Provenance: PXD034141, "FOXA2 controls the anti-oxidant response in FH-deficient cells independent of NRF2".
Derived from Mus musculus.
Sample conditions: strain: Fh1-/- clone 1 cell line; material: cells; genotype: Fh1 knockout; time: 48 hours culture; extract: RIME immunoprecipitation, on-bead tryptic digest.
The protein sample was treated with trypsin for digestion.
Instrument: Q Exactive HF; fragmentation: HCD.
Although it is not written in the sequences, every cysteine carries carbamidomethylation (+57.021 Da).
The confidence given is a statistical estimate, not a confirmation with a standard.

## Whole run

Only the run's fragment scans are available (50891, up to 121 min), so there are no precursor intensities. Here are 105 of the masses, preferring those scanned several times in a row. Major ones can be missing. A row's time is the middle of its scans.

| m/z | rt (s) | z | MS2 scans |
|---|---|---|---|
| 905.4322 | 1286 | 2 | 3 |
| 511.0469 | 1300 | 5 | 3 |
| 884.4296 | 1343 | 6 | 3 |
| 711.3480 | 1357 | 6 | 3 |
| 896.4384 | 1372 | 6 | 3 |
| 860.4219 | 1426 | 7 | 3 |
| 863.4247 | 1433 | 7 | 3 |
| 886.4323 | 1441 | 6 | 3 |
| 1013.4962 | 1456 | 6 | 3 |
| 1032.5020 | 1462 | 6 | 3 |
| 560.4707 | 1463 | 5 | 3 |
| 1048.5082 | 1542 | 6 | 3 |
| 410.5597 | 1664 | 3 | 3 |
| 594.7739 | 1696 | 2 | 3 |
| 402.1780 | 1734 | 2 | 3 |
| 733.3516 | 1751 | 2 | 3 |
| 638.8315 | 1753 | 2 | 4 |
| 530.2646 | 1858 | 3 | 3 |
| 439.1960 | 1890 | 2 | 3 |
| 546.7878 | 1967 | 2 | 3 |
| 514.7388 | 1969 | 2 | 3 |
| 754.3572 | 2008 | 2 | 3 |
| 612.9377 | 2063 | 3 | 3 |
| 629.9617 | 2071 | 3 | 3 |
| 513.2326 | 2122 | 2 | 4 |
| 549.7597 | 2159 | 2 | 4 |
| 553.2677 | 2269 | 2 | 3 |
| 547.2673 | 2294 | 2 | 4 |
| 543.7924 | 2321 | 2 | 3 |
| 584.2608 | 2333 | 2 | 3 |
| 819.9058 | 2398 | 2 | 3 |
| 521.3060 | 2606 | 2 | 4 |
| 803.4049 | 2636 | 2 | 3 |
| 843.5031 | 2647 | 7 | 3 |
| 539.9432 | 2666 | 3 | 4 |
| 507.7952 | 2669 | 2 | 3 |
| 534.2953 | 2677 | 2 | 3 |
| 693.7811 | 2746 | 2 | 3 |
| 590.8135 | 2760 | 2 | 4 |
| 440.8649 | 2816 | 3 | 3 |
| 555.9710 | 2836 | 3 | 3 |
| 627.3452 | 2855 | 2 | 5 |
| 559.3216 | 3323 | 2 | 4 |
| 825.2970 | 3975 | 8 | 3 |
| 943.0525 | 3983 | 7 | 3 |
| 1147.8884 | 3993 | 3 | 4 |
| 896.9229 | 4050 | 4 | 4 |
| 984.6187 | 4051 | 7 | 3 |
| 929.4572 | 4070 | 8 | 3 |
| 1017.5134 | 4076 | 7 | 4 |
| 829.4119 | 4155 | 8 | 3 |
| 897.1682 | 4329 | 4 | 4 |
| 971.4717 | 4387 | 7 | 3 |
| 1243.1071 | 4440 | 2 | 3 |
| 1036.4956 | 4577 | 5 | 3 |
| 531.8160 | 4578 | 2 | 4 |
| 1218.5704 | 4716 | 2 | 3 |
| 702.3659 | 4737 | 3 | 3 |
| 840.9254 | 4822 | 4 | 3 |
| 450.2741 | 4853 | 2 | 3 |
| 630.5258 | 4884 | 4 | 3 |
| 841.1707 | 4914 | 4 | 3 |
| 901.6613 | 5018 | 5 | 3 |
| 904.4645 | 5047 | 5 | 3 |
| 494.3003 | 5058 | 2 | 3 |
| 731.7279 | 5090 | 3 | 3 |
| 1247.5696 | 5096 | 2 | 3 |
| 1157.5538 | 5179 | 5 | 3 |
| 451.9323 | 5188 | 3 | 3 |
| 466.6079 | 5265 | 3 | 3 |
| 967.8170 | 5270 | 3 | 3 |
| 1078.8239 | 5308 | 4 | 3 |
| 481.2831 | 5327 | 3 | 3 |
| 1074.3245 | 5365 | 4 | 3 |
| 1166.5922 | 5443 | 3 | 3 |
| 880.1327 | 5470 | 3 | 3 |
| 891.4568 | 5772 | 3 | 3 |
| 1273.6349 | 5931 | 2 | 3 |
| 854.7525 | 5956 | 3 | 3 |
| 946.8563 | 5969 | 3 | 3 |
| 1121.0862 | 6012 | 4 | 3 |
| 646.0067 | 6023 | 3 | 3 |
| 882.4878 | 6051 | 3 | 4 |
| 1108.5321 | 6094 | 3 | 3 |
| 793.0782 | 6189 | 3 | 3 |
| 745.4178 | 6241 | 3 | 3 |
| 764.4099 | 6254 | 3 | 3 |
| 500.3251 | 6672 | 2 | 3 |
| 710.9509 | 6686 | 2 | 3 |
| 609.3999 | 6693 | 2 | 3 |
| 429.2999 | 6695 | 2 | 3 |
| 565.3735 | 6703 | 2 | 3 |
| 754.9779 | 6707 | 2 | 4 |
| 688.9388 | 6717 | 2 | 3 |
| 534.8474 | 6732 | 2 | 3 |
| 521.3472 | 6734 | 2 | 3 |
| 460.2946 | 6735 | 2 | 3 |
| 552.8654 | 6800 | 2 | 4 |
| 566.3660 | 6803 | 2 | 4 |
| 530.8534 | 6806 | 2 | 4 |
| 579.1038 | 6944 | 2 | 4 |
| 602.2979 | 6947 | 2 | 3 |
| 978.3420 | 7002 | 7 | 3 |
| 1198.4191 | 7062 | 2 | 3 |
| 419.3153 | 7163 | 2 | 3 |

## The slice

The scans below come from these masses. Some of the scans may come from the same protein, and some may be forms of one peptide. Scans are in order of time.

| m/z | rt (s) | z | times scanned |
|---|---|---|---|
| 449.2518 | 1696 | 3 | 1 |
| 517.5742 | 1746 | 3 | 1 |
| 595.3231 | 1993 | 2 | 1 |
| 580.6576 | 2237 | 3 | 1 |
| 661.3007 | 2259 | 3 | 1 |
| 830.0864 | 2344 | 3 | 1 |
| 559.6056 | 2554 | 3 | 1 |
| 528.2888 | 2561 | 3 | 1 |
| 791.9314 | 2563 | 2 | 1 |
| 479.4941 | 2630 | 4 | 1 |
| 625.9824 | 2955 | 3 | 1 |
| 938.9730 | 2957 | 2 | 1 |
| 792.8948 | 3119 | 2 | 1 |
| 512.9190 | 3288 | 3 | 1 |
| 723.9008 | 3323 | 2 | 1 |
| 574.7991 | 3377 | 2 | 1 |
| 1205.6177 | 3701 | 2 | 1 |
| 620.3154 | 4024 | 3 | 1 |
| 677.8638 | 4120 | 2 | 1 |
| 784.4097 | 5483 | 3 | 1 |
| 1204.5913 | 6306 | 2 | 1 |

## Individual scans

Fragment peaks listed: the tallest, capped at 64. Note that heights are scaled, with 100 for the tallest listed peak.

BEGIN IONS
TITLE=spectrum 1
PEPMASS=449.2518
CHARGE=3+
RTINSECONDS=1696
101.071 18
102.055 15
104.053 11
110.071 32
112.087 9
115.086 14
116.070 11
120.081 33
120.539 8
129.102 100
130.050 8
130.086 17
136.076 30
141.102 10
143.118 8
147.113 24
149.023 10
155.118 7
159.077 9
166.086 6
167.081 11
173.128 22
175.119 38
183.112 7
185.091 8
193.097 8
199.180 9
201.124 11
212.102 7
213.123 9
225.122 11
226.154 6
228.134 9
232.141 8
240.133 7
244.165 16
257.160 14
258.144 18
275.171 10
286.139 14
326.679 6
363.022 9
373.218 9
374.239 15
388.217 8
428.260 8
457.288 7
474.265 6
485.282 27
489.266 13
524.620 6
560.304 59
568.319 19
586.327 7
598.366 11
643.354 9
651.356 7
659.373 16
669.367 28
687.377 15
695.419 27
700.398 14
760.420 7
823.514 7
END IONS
Candidate: RLSAGTTVADVQK [0.99]
Protein: Pleckstrin homology-like domain family B member 2 (Phldb2, Q8K1N2)
Ion assignments: 101.071 [imm(Q)], 112.087 [imm(R-17)], 129.102 [y1-18], 130.086 [y1-17], 147.113 [y1], 257.160 [y2-18], 258.144 [y2-17], 275.171 [y2], 286.139 [int(VAD)], 374.239 [y3], 428.260 [b4], 457.288 [a5], 485.282 [b5], 489.266 [y4], 560.304 [y5], 568.319 [b6-18], 586.327 [b6], 659.373 [y6], 669.367 [b7-18], 687.377 [b7], 760.420 [y7]

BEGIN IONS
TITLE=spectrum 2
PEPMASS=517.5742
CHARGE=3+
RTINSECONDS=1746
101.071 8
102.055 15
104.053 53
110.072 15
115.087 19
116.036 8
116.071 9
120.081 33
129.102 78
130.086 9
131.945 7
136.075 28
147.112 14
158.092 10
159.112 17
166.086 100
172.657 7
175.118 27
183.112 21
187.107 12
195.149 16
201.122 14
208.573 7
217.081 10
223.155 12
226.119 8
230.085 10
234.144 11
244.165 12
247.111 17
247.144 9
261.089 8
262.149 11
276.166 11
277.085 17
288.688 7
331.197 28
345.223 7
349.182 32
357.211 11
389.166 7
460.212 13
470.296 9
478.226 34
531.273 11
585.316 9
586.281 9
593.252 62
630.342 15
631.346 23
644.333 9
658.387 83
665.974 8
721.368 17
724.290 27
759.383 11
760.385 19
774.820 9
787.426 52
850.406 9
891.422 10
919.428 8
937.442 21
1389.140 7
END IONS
Candidate: IKDINDQMDESSR [0.99]
Protein: Pleckstrin homology-like domain family B member 2 (Phldb2, Q8K1N2)
Ion assignments: 101.071 [imm(Q)], 102.055 [imm(E)], 104.053 [imm(M)], 158.092 [y1-17], 175.118 [y1], 262.149 [y2], 349.182 [y3], 357.211 [b3], 460.212 [y4-18], 470.296 [b4], 478.226 [y4], 593.252 [y5], 724.290 [y6]

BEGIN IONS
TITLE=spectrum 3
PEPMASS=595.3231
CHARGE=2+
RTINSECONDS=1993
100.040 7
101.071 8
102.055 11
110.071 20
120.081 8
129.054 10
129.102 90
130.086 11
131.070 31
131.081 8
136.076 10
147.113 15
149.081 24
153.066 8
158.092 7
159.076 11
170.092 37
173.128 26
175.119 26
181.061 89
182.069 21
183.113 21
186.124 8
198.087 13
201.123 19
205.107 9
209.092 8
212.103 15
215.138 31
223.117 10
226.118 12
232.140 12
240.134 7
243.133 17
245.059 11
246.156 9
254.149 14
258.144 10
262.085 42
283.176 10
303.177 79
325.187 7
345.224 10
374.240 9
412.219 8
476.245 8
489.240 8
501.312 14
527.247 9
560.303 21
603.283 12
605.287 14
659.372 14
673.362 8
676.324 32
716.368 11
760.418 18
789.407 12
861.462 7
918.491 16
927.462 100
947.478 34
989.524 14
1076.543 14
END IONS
Against scan 1, this peptide measures about 156.10 Da lighter. The peaks in common include scan 1's y1, y3, y5, y6 and y7.
Candidate: LSAGTTVADVQK [0.99]
Protein: Pleckstrin homology-like domain family B member 2 (Phldb2, Q8K1N2)
Ion assignments: 101.071 [imm(Q)], 129.102 [y1-18], 130.086 [y1-17], 147.113 [y1], 173.128 [a2], 183.113 [b2-18], 201.123 [b2], 254.149 [b3-18], 258.144 [y2-17], 374.240 [y3], 412.219 [b5-18], 560.303 [y5], 659.372 [y6], 760.418 [y7], 861.462 [y8], 918.491 [y9], 989.524 [y10]

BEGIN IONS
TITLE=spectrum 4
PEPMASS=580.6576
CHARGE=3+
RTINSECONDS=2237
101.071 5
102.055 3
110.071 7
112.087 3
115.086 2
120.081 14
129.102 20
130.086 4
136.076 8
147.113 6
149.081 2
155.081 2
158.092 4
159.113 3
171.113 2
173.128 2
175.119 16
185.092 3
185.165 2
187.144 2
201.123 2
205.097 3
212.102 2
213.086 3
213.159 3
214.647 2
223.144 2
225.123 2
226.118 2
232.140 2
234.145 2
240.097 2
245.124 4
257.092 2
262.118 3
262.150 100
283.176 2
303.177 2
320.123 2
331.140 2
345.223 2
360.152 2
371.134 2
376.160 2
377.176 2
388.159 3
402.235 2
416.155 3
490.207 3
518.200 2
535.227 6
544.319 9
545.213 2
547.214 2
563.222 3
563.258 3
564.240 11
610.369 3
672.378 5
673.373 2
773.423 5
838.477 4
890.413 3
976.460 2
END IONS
Candidate: RKLPDLDQTQGALQR with an M+1 precursor [0.90]
Protein: WD repeat-containing protein 74 (Wdr74, Q8VCG3)
Ion assignments: 101.071 [imm(Q)], 112.087 [imm(R-17)], 158.092 [y1-17], 175.119 [y1], 303.177 [y2], 544.319 [y5], 610.369 [b5], 672.378 [y6], 773.423 [y7], 838.477 [b7]

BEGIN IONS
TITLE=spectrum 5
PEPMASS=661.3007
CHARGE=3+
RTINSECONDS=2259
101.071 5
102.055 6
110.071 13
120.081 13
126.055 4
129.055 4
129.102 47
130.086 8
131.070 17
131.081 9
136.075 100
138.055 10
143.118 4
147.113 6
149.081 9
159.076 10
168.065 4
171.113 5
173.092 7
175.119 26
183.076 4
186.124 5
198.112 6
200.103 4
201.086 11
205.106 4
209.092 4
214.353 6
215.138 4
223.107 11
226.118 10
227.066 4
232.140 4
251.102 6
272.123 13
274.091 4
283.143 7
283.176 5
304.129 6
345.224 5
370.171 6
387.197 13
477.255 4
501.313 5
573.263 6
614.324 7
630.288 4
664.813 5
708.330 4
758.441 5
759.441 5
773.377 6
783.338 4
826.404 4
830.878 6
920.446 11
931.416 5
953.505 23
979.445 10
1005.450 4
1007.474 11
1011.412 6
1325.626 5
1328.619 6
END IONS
Candidate: ASYSGTSPSHSFISGEPDR [0.99]
Protein: Pleckstrin homology-like domain family B member 2 (Phldb2, Q8K1N2)
Ion assignments: 102.055 [imm(E)], 110.071 [imm(H)], 120.081 [imm(F)], 131.081 [a2], 136.075 [imm(Y)], 159.076 [b2], 175.119 [y1], 223.107 [int(SY-28)], 251.102 [int(SY)], 272.123 [int(SPS)], 304.129 [b3-18], 370.171 [y3-17], 387.197 [y3], 573.263 [y5], 664.813 [y12^2], 708.330 [y13^2], 773.377 [y7], 830.878 [y16^2], 920.446 [y8], 1007.474 [y9], 1328.619 [y12]

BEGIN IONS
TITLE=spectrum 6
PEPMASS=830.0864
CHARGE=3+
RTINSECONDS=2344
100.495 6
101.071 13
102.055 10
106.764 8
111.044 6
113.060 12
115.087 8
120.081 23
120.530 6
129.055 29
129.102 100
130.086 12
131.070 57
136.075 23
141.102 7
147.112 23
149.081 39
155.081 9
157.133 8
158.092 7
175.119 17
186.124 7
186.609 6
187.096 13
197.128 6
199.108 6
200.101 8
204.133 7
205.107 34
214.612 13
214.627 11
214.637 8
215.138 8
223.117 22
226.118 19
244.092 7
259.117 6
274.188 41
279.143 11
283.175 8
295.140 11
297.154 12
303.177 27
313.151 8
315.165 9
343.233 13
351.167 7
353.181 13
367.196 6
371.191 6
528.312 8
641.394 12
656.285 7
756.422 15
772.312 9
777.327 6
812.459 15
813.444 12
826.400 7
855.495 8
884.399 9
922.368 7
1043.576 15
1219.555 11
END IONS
Candidate: LSKPSEQM(ox)TSNPQSTVDLGQPVK with an M+1 precursor [0.90]
Protein: Nucleolus and neural progenitor protein (Nepro, Q8R2U2)
Ion assignments: 101.071 [imm(Q)], 102.055 [imm(E)], 129.102 [y1-18], 130.086 [y1-17], 147.112 [y1], 343.233 [y3], 528.312 [y5], 641.394 [y6], 756.422 [y7], 855.495 [y8], 1043.576 [y10], 1219.555 [b11]

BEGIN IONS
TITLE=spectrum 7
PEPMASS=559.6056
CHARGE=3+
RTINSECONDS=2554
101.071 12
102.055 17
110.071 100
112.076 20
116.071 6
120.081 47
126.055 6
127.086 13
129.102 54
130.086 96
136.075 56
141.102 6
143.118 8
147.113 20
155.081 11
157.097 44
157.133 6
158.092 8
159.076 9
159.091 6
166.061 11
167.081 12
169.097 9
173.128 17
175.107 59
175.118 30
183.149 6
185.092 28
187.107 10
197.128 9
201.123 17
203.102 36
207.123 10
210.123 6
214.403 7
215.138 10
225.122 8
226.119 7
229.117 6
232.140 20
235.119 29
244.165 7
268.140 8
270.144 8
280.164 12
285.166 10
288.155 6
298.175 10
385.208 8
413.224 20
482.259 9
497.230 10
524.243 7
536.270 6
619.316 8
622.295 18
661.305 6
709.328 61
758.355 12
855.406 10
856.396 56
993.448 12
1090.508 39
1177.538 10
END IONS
Candidate: TTPSLSPHFSSATMGR [0.99]
Protein: Pleckstrin homology-like domain family B member 2 (Phldb2, Q8K1N2)
Ion assignments: 110.071 [imm(H)], 120.081 [imm(F)], 158.092 [y1-17], 159.076 [int(SA)], 173.128 [int(SL-28)], 175.107 [a2], 175.118 [y1], 185.092 [b2-18], 201.123 [int(SL)], 203.102 [b2], 207.123 [int(PH-28)], 232.140 [y2], 235.119 [int(PH)], 270.144 [int(SLS-18)], 280.164 [int(PSL-18)], 288.155 [int(SLS)], 298.175 [int(PSL)], 385.208 [int(PSLS)], 482.259 [b5-18], 497.230 [y9^2], 619.316 [int(PSLSPH)], 622.295 [y6], 709.328 [y7], 856.396 [y8], 993.448 [y9], 1090.508 [y10], 1177.538 [y11]

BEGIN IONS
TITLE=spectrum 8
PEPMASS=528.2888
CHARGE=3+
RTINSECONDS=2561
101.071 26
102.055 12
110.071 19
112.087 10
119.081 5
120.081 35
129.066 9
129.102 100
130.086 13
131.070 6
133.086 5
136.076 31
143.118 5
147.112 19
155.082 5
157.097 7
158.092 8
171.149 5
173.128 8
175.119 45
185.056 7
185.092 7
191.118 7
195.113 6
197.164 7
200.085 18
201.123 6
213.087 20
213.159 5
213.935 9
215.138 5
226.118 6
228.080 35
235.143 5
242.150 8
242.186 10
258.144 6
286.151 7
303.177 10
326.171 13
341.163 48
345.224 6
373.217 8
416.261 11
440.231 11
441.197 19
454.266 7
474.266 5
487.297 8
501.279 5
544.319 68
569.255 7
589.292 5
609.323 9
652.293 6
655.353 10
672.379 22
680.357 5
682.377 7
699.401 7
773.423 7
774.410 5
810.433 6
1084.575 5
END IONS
Candidate: KLPDLDQTQGALQR [0.99]
Protein: WD repeat-containing protein 74 (Wdr74, Q8VCG3)
Ion assignments: 101.071 [imm(Q)], 112.087 [imm(R-17)], 158.092 [y1-17], 175.119 [y1], 242.150 [int(GAL)], 242.186 [b2], 286.151 [y2-17], 303.177 [y2], 326.171 [int(LPD)], 416.261 [y3], 441.197 [int(PDLD)], 454.266 [b4], 487.297 [y4], 544.319 [y5], 569.255 [int(PDLDQ)], 655.353 [y6-17], 672.379 [y6], 682.377 [b6], 773.423 [y7], 810.433 [b7]

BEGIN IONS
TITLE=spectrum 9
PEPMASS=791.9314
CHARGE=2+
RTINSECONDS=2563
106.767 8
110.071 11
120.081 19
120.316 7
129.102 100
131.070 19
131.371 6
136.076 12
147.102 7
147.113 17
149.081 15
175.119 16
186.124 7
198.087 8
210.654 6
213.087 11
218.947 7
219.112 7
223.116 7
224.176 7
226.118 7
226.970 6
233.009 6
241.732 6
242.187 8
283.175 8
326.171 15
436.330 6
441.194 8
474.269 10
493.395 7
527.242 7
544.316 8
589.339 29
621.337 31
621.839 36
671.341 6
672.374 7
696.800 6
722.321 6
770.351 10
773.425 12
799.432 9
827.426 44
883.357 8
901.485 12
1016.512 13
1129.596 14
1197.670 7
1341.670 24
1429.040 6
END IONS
The same neutral mass as scan 8, at another charge and at about the same time. The peaks in common include that scan's b2, y1, y5, y6 and y7.
Candidate: KLPDLDQTQGALQR [0.99]
Protein: WD repeat-containing protein 74 (Wdr74, Q8VCG3)
Ion assignments: 175.119 [y1], 224.176 [b2-18], 242.187 [b2], 544.316 [y5], 671.341 [y12^2], 672.374 [y6], 773.425 [y7], 901.485 [y8], 1016.512 [y9], 1129.596 [y10], 1341.670 [y12]

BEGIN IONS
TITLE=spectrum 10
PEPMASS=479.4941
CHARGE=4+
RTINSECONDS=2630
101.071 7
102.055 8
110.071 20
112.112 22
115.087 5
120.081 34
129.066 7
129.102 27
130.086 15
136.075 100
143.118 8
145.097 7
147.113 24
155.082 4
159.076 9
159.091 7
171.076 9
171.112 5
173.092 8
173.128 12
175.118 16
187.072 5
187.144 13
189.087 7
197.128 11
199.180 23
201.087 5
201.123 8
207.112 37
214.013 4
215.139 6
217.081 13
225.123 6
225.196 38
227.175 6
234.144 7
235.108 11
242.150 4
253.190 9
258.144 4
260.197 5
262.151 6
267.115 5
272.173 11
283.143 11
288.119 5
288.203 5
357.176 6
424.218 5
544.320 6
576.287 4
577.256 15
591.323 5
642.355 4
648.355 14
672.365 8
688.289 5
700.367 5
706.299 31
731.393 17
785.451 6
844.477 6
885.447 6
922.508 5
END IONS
Candidate: AYTDAASLEAHLSTHTVK [0.90]
Protein: Zinc finger protein 384 (Zfp384, Q3U1E7)
Ion assignments: 102.055 [imm(E)], 110.071 [imm(H)], 129.102 [y1-18], 130.086 [y1-17], 136.075 [imm(Y)], 147.113 [y1], 207.112 [a2], 235.108 [b2], 288.119 [int(TDA)], 672.365 [y6], 785.451 [y7], 922.508 [y8]

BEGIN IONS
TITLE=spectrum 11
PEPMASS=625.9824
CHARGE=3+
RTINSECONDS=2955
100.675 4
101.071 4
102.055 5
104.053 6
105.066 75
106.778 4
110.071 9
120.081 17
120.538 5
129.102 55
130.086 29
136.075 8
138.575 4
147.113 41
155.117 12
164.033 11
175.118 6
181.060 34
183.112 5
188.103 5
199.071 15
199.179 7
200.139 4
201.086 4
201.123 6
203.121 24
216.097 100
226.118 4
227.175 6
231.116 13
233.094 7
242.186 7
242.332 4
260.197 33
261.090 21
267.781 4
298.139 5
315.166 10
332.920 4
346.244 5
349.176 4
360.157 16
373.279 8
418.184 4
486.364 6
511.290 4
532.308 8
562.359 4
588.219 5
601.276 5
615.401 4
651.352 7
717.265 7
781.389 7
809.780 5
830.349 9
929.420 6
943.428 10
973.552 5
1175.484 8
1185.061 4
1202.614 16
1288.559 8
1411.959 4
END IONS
Candidate: SQVMEVGGDKDDEIILK [0.99]
Protein: MKI67 FHA domain-interacting nucleolar phosphoprotein (Nifk, Q91VE6)
Ion assignments: 101.071 [imm(Q)], 102.055 [imm(E)], 104.053 [imm(M)], 129.102 [y1-18], 130.086 [y1-17], 147.113 [y1], 188.103 [a2], 199.071 [b2-17], 216.097 [b2], 242.186 [y2-18], 260.197 [y2], 298.139 [b3-17], 315.166 [b3], 360.157 [int(VME)], 373.279 [y3], 486.364 [y4], 615.401 [y5], 651.352 [y12^2], 781.389 [y14^2], 973.552 [y8], 1202.614 [y11]

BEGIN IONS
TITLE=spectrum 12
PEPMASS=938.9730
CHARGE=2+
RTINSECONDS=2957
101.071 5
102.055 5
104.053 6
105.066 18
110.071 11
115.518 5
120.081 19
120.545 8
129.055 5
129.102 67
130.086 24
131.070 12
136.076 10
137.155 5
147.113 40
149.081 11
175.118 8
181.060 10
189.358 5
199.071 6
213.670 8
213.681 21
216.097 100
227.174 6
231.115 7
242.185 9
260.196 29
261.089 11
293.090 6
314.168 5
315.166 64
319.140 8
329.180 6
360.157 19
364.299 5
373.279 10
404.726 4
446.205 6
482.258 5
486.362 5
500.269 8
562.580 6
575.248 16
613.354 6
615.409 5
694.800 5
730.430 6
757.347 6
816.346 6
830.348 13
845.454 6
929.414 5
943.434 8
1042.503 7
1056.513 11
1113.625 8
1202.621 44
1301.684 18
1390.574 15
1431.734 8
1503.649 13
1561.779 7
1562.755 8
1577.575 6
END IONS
Candidate: SQVMEVGGDKDDEIILK with an M+1 precursor [0.99]
Protein: MKI67 FHA domain-interacting nucleolar phosphoprotein (Nifk, Q91VE6)
Ion assignments: 101.071 [imm(Q)], 102.055 [imm(E)], 104.053 [imm(M)], 129.102 [y1-18], 130.086 [y1-17], 147.113 [y1], 199.071 [b2-17], 216.097 [b2], 227.174 [int(II)], 231.115 [int(VM)], 242.185 [y2-18], 260.196 [y2], 261.089 [int(ME)], 315.166 [b3], 360.157 [int(VME)], 373.279 [y3], 446.205 [b4], 486.362 [y4], 575.248 [b5], 615.409 [y5], 730.430 [y6], 845.454 [y7], 1202.621 [y11], 1301.684 [y12], 1390.574 [b13], 1503.649 [b14], 1561.779 [y14]

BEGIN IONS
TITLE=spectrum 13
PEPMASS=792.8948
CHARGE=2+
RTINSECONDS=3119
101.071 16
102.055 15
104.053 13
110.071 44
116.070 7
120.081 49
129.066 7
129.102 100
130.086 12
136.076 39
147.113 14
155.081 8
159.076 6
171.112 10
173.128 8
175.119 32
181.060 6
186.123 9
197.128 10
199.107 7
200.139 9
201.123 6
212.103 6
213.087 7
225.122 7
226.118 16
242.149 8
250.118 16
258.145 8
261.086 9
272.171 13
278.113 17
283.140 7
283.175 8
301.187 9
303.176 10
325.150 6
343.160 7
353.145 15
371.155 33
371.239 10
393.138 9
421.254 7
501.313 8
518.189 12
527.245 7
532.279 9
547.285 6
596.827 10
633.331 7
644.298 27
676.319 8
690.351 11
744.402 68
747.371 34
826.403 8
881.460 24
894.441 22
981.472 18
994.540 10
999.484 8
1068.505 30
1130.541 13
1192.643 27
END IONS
Candidate: NYDPTLHPFEVPR [0.99]
Protein: DDB1- and CUL4-associated factor 13 (Dcaf13, Q6PAC3)
Ion assignments: 102.055 [imm(E)], 110.071 [imm(H)], 120.081 [imm(F)], 136.076 [imm(Y)], 175.119 [y1], 250.118 [a2], 261.086 [b2-17], 272.171 [y2], 278.113 [b2], 371.239 [y3], 393.138 [b3], 596.827 [y10^2], 744.402 [y6], 881.460 [y7], 994.540 [y8], 1192.643 [y10]
Probable co-eluting peptide: QTSAMSSFGGTGGGSVR [z=2] - 532.279 [y6], 633.331 [y7], 690.351 [y8], 747.371 [y9], 894.441 [y10], 981.472 [y11], 1068.505 [y12]

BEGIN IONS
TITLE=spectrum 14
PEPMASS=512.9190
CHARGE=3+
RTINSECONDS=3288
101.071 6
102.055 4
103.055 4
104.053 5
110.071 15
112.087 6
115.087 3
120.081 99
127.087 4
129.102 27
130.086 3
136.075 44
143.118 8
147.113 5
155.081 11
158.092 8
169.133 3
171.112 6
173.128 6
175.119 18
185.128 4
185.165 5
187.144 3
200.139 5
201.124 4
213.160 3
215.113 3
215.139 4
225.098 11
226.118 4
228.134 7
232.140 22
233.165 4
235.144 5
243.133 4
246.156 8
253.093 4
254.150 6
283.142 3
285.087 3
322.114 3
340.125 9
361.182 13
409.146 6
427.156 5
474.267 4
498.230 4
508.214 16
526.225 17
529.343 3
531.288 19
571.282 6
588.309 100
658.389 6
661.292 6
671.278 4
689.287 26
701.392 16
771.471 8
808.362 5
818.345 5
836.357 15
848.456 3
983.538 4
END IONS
Candidate: SHDSVYFLGGLEGR [0.99]
Protein: Pleckstrin homology-like domain family B member 2 (Phldb2, Q8K1N2)
Ion assignments: 102.055 [imm(E)], 110.071 [imm(H)], 112.087 [imm(R-17)], 120.081 [imm(F)], 136.075 [imm(Y)], 143.118 [int(LG-28)], 158.092 [y1-17], 171.112 [int(LG)], 175.119 [y1], 215.113 [y2-17], 215.139 [int(LE-28)], 225.098 [b2], 228.134 [int(LGG)], 232.140 [y2], 243.133 [int(LE)], 253.093 [int(HD)], 322.114 [b3-18], 340.125 [b3], 361.182 [y3], 409.146 [b4-18], 427.156 [b4], 474.267 [y4], 498.230 [a5], 508.214 [b5-18], 526.225 [b5], 531.288 [y5], 571.282 [y6-17], 588.309 [y6], 661.292 [a6], 671.278 [b6-18], 689.287 [b6], 701.392 [y7], 808.362 [a7], 818.345 [b7-18], 836.357 [b7], 848.456 [y8]

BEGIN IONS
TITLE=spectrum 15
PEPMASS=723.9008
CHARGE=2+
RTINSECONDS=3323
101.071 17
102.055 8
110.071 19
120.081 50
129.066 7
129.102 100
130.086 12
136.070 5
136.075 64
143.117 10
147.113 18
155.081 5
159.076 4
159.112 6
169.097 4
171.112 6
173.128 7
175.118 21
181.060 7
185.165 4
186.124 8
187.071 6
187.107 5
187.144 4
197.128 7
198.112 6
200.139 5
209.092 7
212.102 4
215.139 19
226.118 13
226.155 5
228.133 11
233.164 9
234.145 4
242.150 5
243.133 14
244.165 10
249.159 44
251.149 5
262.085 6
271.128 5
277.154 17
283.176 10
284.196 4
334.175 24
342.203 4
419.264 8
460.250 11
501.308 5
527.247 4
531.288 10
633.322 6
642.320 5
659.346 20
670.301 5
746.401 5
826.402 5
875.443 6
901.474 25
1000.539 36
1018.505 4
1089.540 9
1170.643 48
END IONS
Candidate: YIGIVK(glut)QAGLDR [0.90]
Protein: Heterogeneous nuclear ribonucleoprotein F (Hnrnpf, Q9Z2X1)
Ion assignments: 101.071 [imm(Q)], 136.075 [imm(Y)], 175.118 [y1], 242.150 [int(AGL)], 249.159 [a2], 277.154 [b2], 284.196 [int(IGI)], 334.175 [b3], 460.250 [y4], 531.288 [y5], 642.320 [y6-17], 659.346 [y6], 901.474 [y7], 1000.539 [y8], 1170.643 [y10]

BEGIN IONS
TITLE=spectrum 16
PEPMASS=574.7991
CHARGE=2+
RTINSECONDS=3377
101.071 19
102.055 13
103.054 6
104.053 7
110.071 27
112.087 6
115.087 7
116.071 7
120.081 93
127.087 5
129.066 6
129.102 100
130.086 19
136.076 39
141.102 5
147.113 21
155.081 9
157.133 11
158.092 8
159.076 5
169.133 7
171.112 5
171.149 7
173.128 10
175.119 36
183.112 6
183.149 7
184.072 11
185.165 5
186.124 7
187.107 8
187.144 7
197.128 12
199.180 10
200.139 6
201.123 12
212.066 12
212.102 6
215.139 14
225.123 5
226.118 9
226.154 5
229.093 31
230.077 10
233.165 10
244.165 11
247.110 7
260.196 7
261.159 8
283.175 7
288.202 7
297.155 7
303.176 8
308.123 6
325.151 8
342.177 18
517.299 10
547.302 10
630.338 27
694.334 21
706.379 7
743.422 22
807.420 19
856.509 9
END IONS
Candidate: NNLIM(ox)MLQR [0.90] or NNLIMM(ox)LQR [0.05]
Protein: Pleckstrin homology-like domain family B member 2 (Phldb2, Q8K1N2)
Ion assignments (best match): 101.071 [imm(Q)], 104.053 [imm(M)], 112.087 [imm(R-17)], 158.092 [y1-17], 175.119 [y1], 212.066 [b2-17], 229.093 [b2], 303.176 [y2], 325.151 [b3-17], 342.177 [b3], 547.302 [y4], 630.338 [y5-64], 694.334 [y5], 743.422 [y6-64], 807.420 [y6], 856.509 [y7-64]

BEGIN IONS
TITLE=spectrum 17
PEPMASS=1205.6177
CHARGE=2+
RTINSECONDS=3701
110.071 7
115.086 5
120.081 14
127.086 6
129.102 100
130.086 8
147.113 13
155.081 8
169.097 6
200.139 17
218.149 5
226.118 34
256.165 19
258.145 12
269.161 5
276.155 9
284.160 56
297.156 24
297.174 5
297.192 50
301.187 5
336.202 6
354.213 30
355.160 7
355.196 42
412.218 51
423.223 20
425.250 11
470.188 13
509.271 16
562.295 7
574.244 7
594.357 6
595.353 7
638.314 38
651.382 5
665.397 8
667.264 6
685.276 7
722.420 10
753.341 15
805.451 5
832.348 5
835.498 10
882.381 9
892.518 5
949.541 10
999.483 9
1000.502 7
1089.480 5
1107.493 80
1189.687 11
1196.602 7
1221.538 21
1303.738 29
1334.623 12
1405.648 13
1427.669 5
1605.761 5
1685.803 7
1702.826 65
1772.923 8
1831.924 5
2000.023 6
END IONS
Candidate: (ac)-AGLAGPAKPSLALNPQEDSQFEK [0.99]
Protein: MKI67 FHA domain-interacting nucleolar phosphoprotein (Nifk, Q91VE6)
Ion assignments: 120.081 [imm(F)], 127.086 [int(GP-28)], 129.102 [y1-18], 130.086 [y1-17], 147.113 [y1], 155.081 [int(GP)], 169.097 [int(PA)], 200.139 [int(AK)], 226.118 [int(PQ)], 256.165 [a3], 258.145 [y2-18], 276.155 [y2], 284.160 [b3], 297.156 [int(AGPA)], 297.192 [int(PAK)], 354.213 [int(GPAK)], 355.160 [int(PQE)], 355.196 [b4], 412.218 [b5], 423.223 [y3], 470.188 [int(PQED)], 509.271 [b6], 562.295 [b7-18], 594.357 [int(PAKPSL)], 595.353 [b13^2], 638.314 [y5], 685.276 [int(PQEDSQ)], 753.341 [y6], 805.451 [b9], 882.381 [y7], 1089.480 [y9-18], 1107.493 [y9], 1189.687 [b13], 1196.602 [p-18^2], 1221.538 [y10], 1303.738 [b14], 1334.623 [y11], 1405.648 [y12], 1605.761 [y14], 1685.803 [y15-17], 1702.826 [y15], 1772.923 [b18]

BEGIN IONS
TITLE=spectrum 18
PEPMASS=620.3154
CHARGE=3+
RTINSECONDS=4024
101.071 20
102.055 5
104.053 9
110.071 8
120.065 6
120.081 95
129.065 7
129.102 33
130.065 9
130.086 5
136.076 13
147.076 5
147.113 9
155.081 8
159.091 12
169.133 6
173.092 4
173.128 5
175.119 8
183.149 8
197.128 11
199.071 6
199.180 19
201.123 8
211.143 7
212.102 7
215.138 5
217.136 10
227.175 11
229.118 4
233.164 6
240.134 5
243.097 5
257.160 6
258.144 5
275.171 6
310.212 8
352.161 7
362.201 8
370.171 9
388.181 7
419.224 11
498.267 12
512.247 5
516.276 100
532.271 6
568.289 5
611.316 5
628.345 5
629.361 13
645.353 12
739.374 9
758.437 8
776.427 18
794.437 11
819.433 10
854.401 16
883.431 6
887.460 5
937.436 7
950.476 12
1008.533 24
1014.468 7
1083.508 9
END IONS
Candidate: VPIWDQDTQFLPGSQK [0.99]
Protein: WD repeat-containing protein 74 (Wdr74, Q8VCG3)
Ion assignments: 101.071 [imm(Q)], 120.081 [imm(F)], 129.102 [y1-18], 130.086 [y1-17], 147.113 [y1], 155.081 [int(PG)], 159.091 [imm(W)], 169.133 [a2], 173.092 [y3-17^2], 183.149 [int(PI-28)], 197.128 [b2], 211.143 [int(PI)], 257.160 [y2-18], 258.144 [y2-17], 275.171 [y2], 310.212 [b3], 362.201 [y3], 370.171 [int(PGSQ)], 419.224 [y4], 498.267 [y5-18], 512.247 [int(PIWD)], 516.276 [y5], 611.316 [b5], 629.361 [y6], 739.374 [b6], 776.427 [y7], 854.401 [b7], 887.460 [y8-17], 937.436 [b8-18], 1083.508 [b9]

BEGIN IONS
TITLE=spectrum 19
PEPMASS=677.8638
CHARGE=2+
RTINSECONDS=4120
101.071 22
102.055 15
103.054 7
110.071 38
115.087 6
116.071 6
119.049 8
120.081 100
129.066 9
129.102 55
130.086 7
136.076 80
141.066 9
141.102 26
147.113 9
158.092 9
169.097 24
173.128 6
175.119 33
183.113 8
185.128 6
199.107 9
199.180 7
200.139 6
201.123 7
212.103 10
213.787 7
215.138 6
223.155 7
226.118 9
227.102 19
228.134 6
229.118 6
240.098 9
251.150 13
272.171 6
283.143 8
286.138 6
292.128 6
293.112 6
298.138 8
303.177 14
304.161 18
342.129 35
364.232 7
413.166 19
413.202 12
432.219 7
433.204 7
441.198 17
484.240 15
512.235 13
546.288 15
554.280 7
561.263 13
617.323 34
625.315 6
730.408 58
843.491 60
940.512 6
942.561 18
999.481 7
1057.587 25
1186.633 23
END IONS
Candidate: APEDVILALEER [0.99]
Protein: RNA N(6)-adenosine-methyltransferase METTL16 (Mettl16, Q9CQG2)
Ion assignments: 102.055 [imm(E)], 141.102 [a2], 158.092 [y1-17], 169.097 [b2], 175.119 [y1], 298.138 [b3], 304.161 [y2], 342.129 [int(PED)], 413.166 [b4], 433.204 [y3], 441.198 [int(PEDV)], 484.240 [a5], 512.235 [b5], 546.288 [y4], 554.280 [int(PEDVI)], 617.323 [y5], 625.315 [b6], 730.408 [y6], 843.491 [y7], 942.561 [y8], 1057.587 [y9], 1186.633 [y10]

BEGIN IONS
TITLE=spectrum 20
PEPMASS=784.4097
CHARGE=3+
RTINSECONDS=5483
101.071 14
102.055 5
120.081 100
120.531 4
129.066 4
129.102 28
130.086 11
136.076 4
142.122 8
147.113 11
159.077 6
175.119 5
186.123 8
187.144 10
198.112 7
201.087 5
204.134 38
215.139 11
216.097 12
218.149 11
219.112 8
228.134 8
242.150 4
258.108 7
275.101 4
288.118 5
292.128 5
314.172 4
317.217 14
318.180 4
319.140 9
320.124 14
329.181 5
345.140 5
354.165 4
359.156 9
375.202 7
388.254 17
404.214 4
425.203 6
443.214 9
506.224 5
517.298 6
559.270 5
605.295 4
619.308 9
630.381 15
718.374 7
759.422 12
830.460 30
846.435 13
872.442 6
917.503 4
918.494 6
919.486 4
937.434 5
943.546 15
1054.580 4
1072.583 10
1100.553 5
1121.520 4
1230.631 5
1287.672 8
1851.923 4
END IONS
Candidate: ITGEAFVQFASQELAEK(glut)ALGK [0.90]
Protein: Heterogeneous nuclear ribonucleoprotein F (Hnrnpf, Q9Z2X1)
Ion assignments: 101.071 [imm(Q)], 102.055 [imm(E)], 120.081 [imm(F)], 129.102 [y1-18], 130.086 [y1-17], 147.113 [y1], 159.077 [int(TG)], 186.123 [y2-18], 187.144 [a2], 201.087 [int(EA)], 204.134 [y2], 215.139 [b2], 216.097 [int(SQ)], 219.112 [int(AF)], 228.134 [int(VQ)], 242.150 [int(ALG)], 258.108 [int(QE)], 288.118 [int(TGE)], 314.172 [int(K(glut)A)], 317.217 [y3], 318.180 [int(AFV)], 345.140 [int(SQE)], 359.156 [int(TGEA)], 375.202 [int(FVQ)], 388.254 [y4], 425.203 [int(AEK(glut)-18)], 443.214 [int(AEK(glut))], 619.308 [b6], 630.381 [y5], 718.374 [b7], 759.422 [y6], 830.460 [y7], 846.435 [b8], 943.546 [y8], 1054.580 [y9-18], 1072.583 [y9], 1287.672 [y11]

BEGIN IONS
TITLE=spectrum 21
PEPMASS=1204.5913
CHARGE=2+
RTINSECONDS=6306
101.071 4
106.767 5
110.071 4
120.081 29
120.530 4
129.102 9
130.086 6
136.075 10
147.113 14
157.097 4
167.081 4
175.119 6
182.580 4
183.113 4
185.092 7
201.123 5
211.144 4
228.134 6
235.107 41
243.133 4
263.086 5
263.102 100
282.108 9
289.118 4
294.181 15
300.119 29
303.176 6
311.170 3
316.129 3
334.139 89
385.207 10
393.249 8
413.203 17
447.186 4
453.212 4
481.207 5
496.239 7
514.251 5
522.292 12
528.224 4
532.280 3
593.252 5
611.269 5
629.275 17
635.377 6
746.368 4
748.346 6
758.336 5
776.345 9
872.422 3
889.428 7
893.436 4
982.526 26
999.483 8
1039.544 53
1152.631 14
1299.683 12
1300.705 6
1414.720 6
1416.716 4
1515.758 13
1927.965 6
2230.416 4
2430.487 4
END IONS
Candidate: DFAFPSDITDFLGPSYLEVFK [0.99]
Protein: Nucleolus and neural progenitor protein (Nepro, Q8R2U2)
Ion assignments: 120.081 [imm(F)], 129.102 [y1-18], 130.086 [y1-17], 136.075 [imm(Y)], 147.113 [y1], 157.097 [int(PS-28)], 167.081 [int(PS-18)], 185.092 [int(PS)], 235.107 [a2], 243.133 [int(LE)], 263.102 [b2], 282.108 [int(PSD-18)], 294.181 [y2], 300.119 [int(PSD)], 316.129 [b3-18], 334.139 [b3], 393.249 [y3], 413.203 [int(PSDI)], 447.186 [int(FPSD)], 453.212 [a4], 481.207 [b4], 514.251 [int(PSDIT)], 522.292 [y4], 629.275 [int(PSDITD)], 635.377 [y5], 982.526 [y8], 1039.544 [y9], 1152.631 [y10], 1414.720 [y12], 1515.758 [y13], 1927.965 [y17]

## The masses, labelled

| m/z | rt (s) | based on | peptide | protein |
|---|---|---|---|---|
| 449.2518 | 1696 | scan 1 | RLSAGTTVADVQK | Phldb2 |
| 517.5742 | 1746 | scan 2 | IKDINDQMDESSR | Phldb2 |
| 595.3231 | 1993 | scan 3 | LSAGTTVADVQK | Phldb2 |
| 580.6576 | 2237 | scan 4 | RKLPDLDQTQGALQR with an M+1 precursor | Wdr74 |
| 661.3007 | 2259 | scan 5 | ASYSGTSPSHSFISGEPDR | Phldb2 |
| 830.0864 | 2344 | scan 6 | LSKPSEQM(ox)TSNPQSTVDLGQPVK with an M+1 precursor | Nepro |
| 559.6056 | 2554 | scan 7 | TTPSLSPHFSSATMGR | Phldb2 |
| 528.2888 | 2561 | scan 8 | KLPDLDQTQGALQR | Wdr74 |
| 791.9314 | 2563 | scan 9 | KLPDLDQTQGALQR | Wdr74 |
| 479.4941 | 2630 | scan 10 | AYTDAASLEAHLSTHTVK | Zfp384 |
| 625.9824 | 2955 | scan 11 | SQVMEVGGDKDDEIILK | Nifk |
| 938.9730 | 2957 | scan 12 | SQVMEVGGDKDDEIILK with an M+1 precursor | Nifk |
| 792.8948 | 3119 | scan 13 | NYDPTLHPFEVPR | Dcaf13 |
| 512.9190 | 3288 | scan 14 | SHDSVYFLGGLEGR | Phldb2 |
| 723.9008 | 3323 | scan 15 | YIGIVK(glut)QAGLDR | Hnrnpf |
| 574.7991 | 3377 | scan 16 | NNLIM(ox)MLQR (site uncertain) | Phldb2 |
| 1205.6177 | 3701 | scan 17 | (ac)-AGLAGPAKPSLALNPQEDSQFEK | Nifk |
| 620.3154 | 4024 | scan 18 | VPIWDQDTQFLPGSQK | Wdr74 |
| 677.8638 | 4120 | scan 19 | APEDVILALEER | Mettl16 |
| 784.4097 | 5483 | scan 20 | ITGEAFVQFASQELAEK(glut)ALGK | Hnrnpf |
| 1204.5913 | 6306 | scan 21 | DFAFPSDITDFLGPSYLEVFK | Nepro |

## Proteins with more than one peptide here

- Scans 1, 2, 3, 5, 7, 14 and 16: 7 peptides of Pleckstrin homology-like domain family B member 2 (Phldb2, Q8K1N2). These scans cover residues 156-169, 353-371, 463-475, 604-616, 787-795 and 900-915 of its 1249 residues.
- Scans 4, 8, 9 and 18: 3 peptides of WD repeat-containing protein 74 (Wdr74, Q8VCG3). These scans cover residues 182-197 and 358-372 of its 384 residues.
- Scans 6 and 21: 2 peptides of Nucleolus and neural progenitor protein (Nepro, Q8R2U2). These scans cover residues 219-239 and 276-298 of its 564 residues.
- Scans 11, 12 and 17: 2 peptides of MKI67 FHA domain-interacting nucleolar phosphoprotein (Nifk, Q91VE6). These scans cover residues 2-24 and 270-286 of its 317 residues.
- Scans 15 and 20: 2 peptides of Heterogeneous nuclear ribonucleoprotein F (Hnrnpf, Q9Z2X1). These scans cover residues 151-171 and 219-230 of its 415 residues.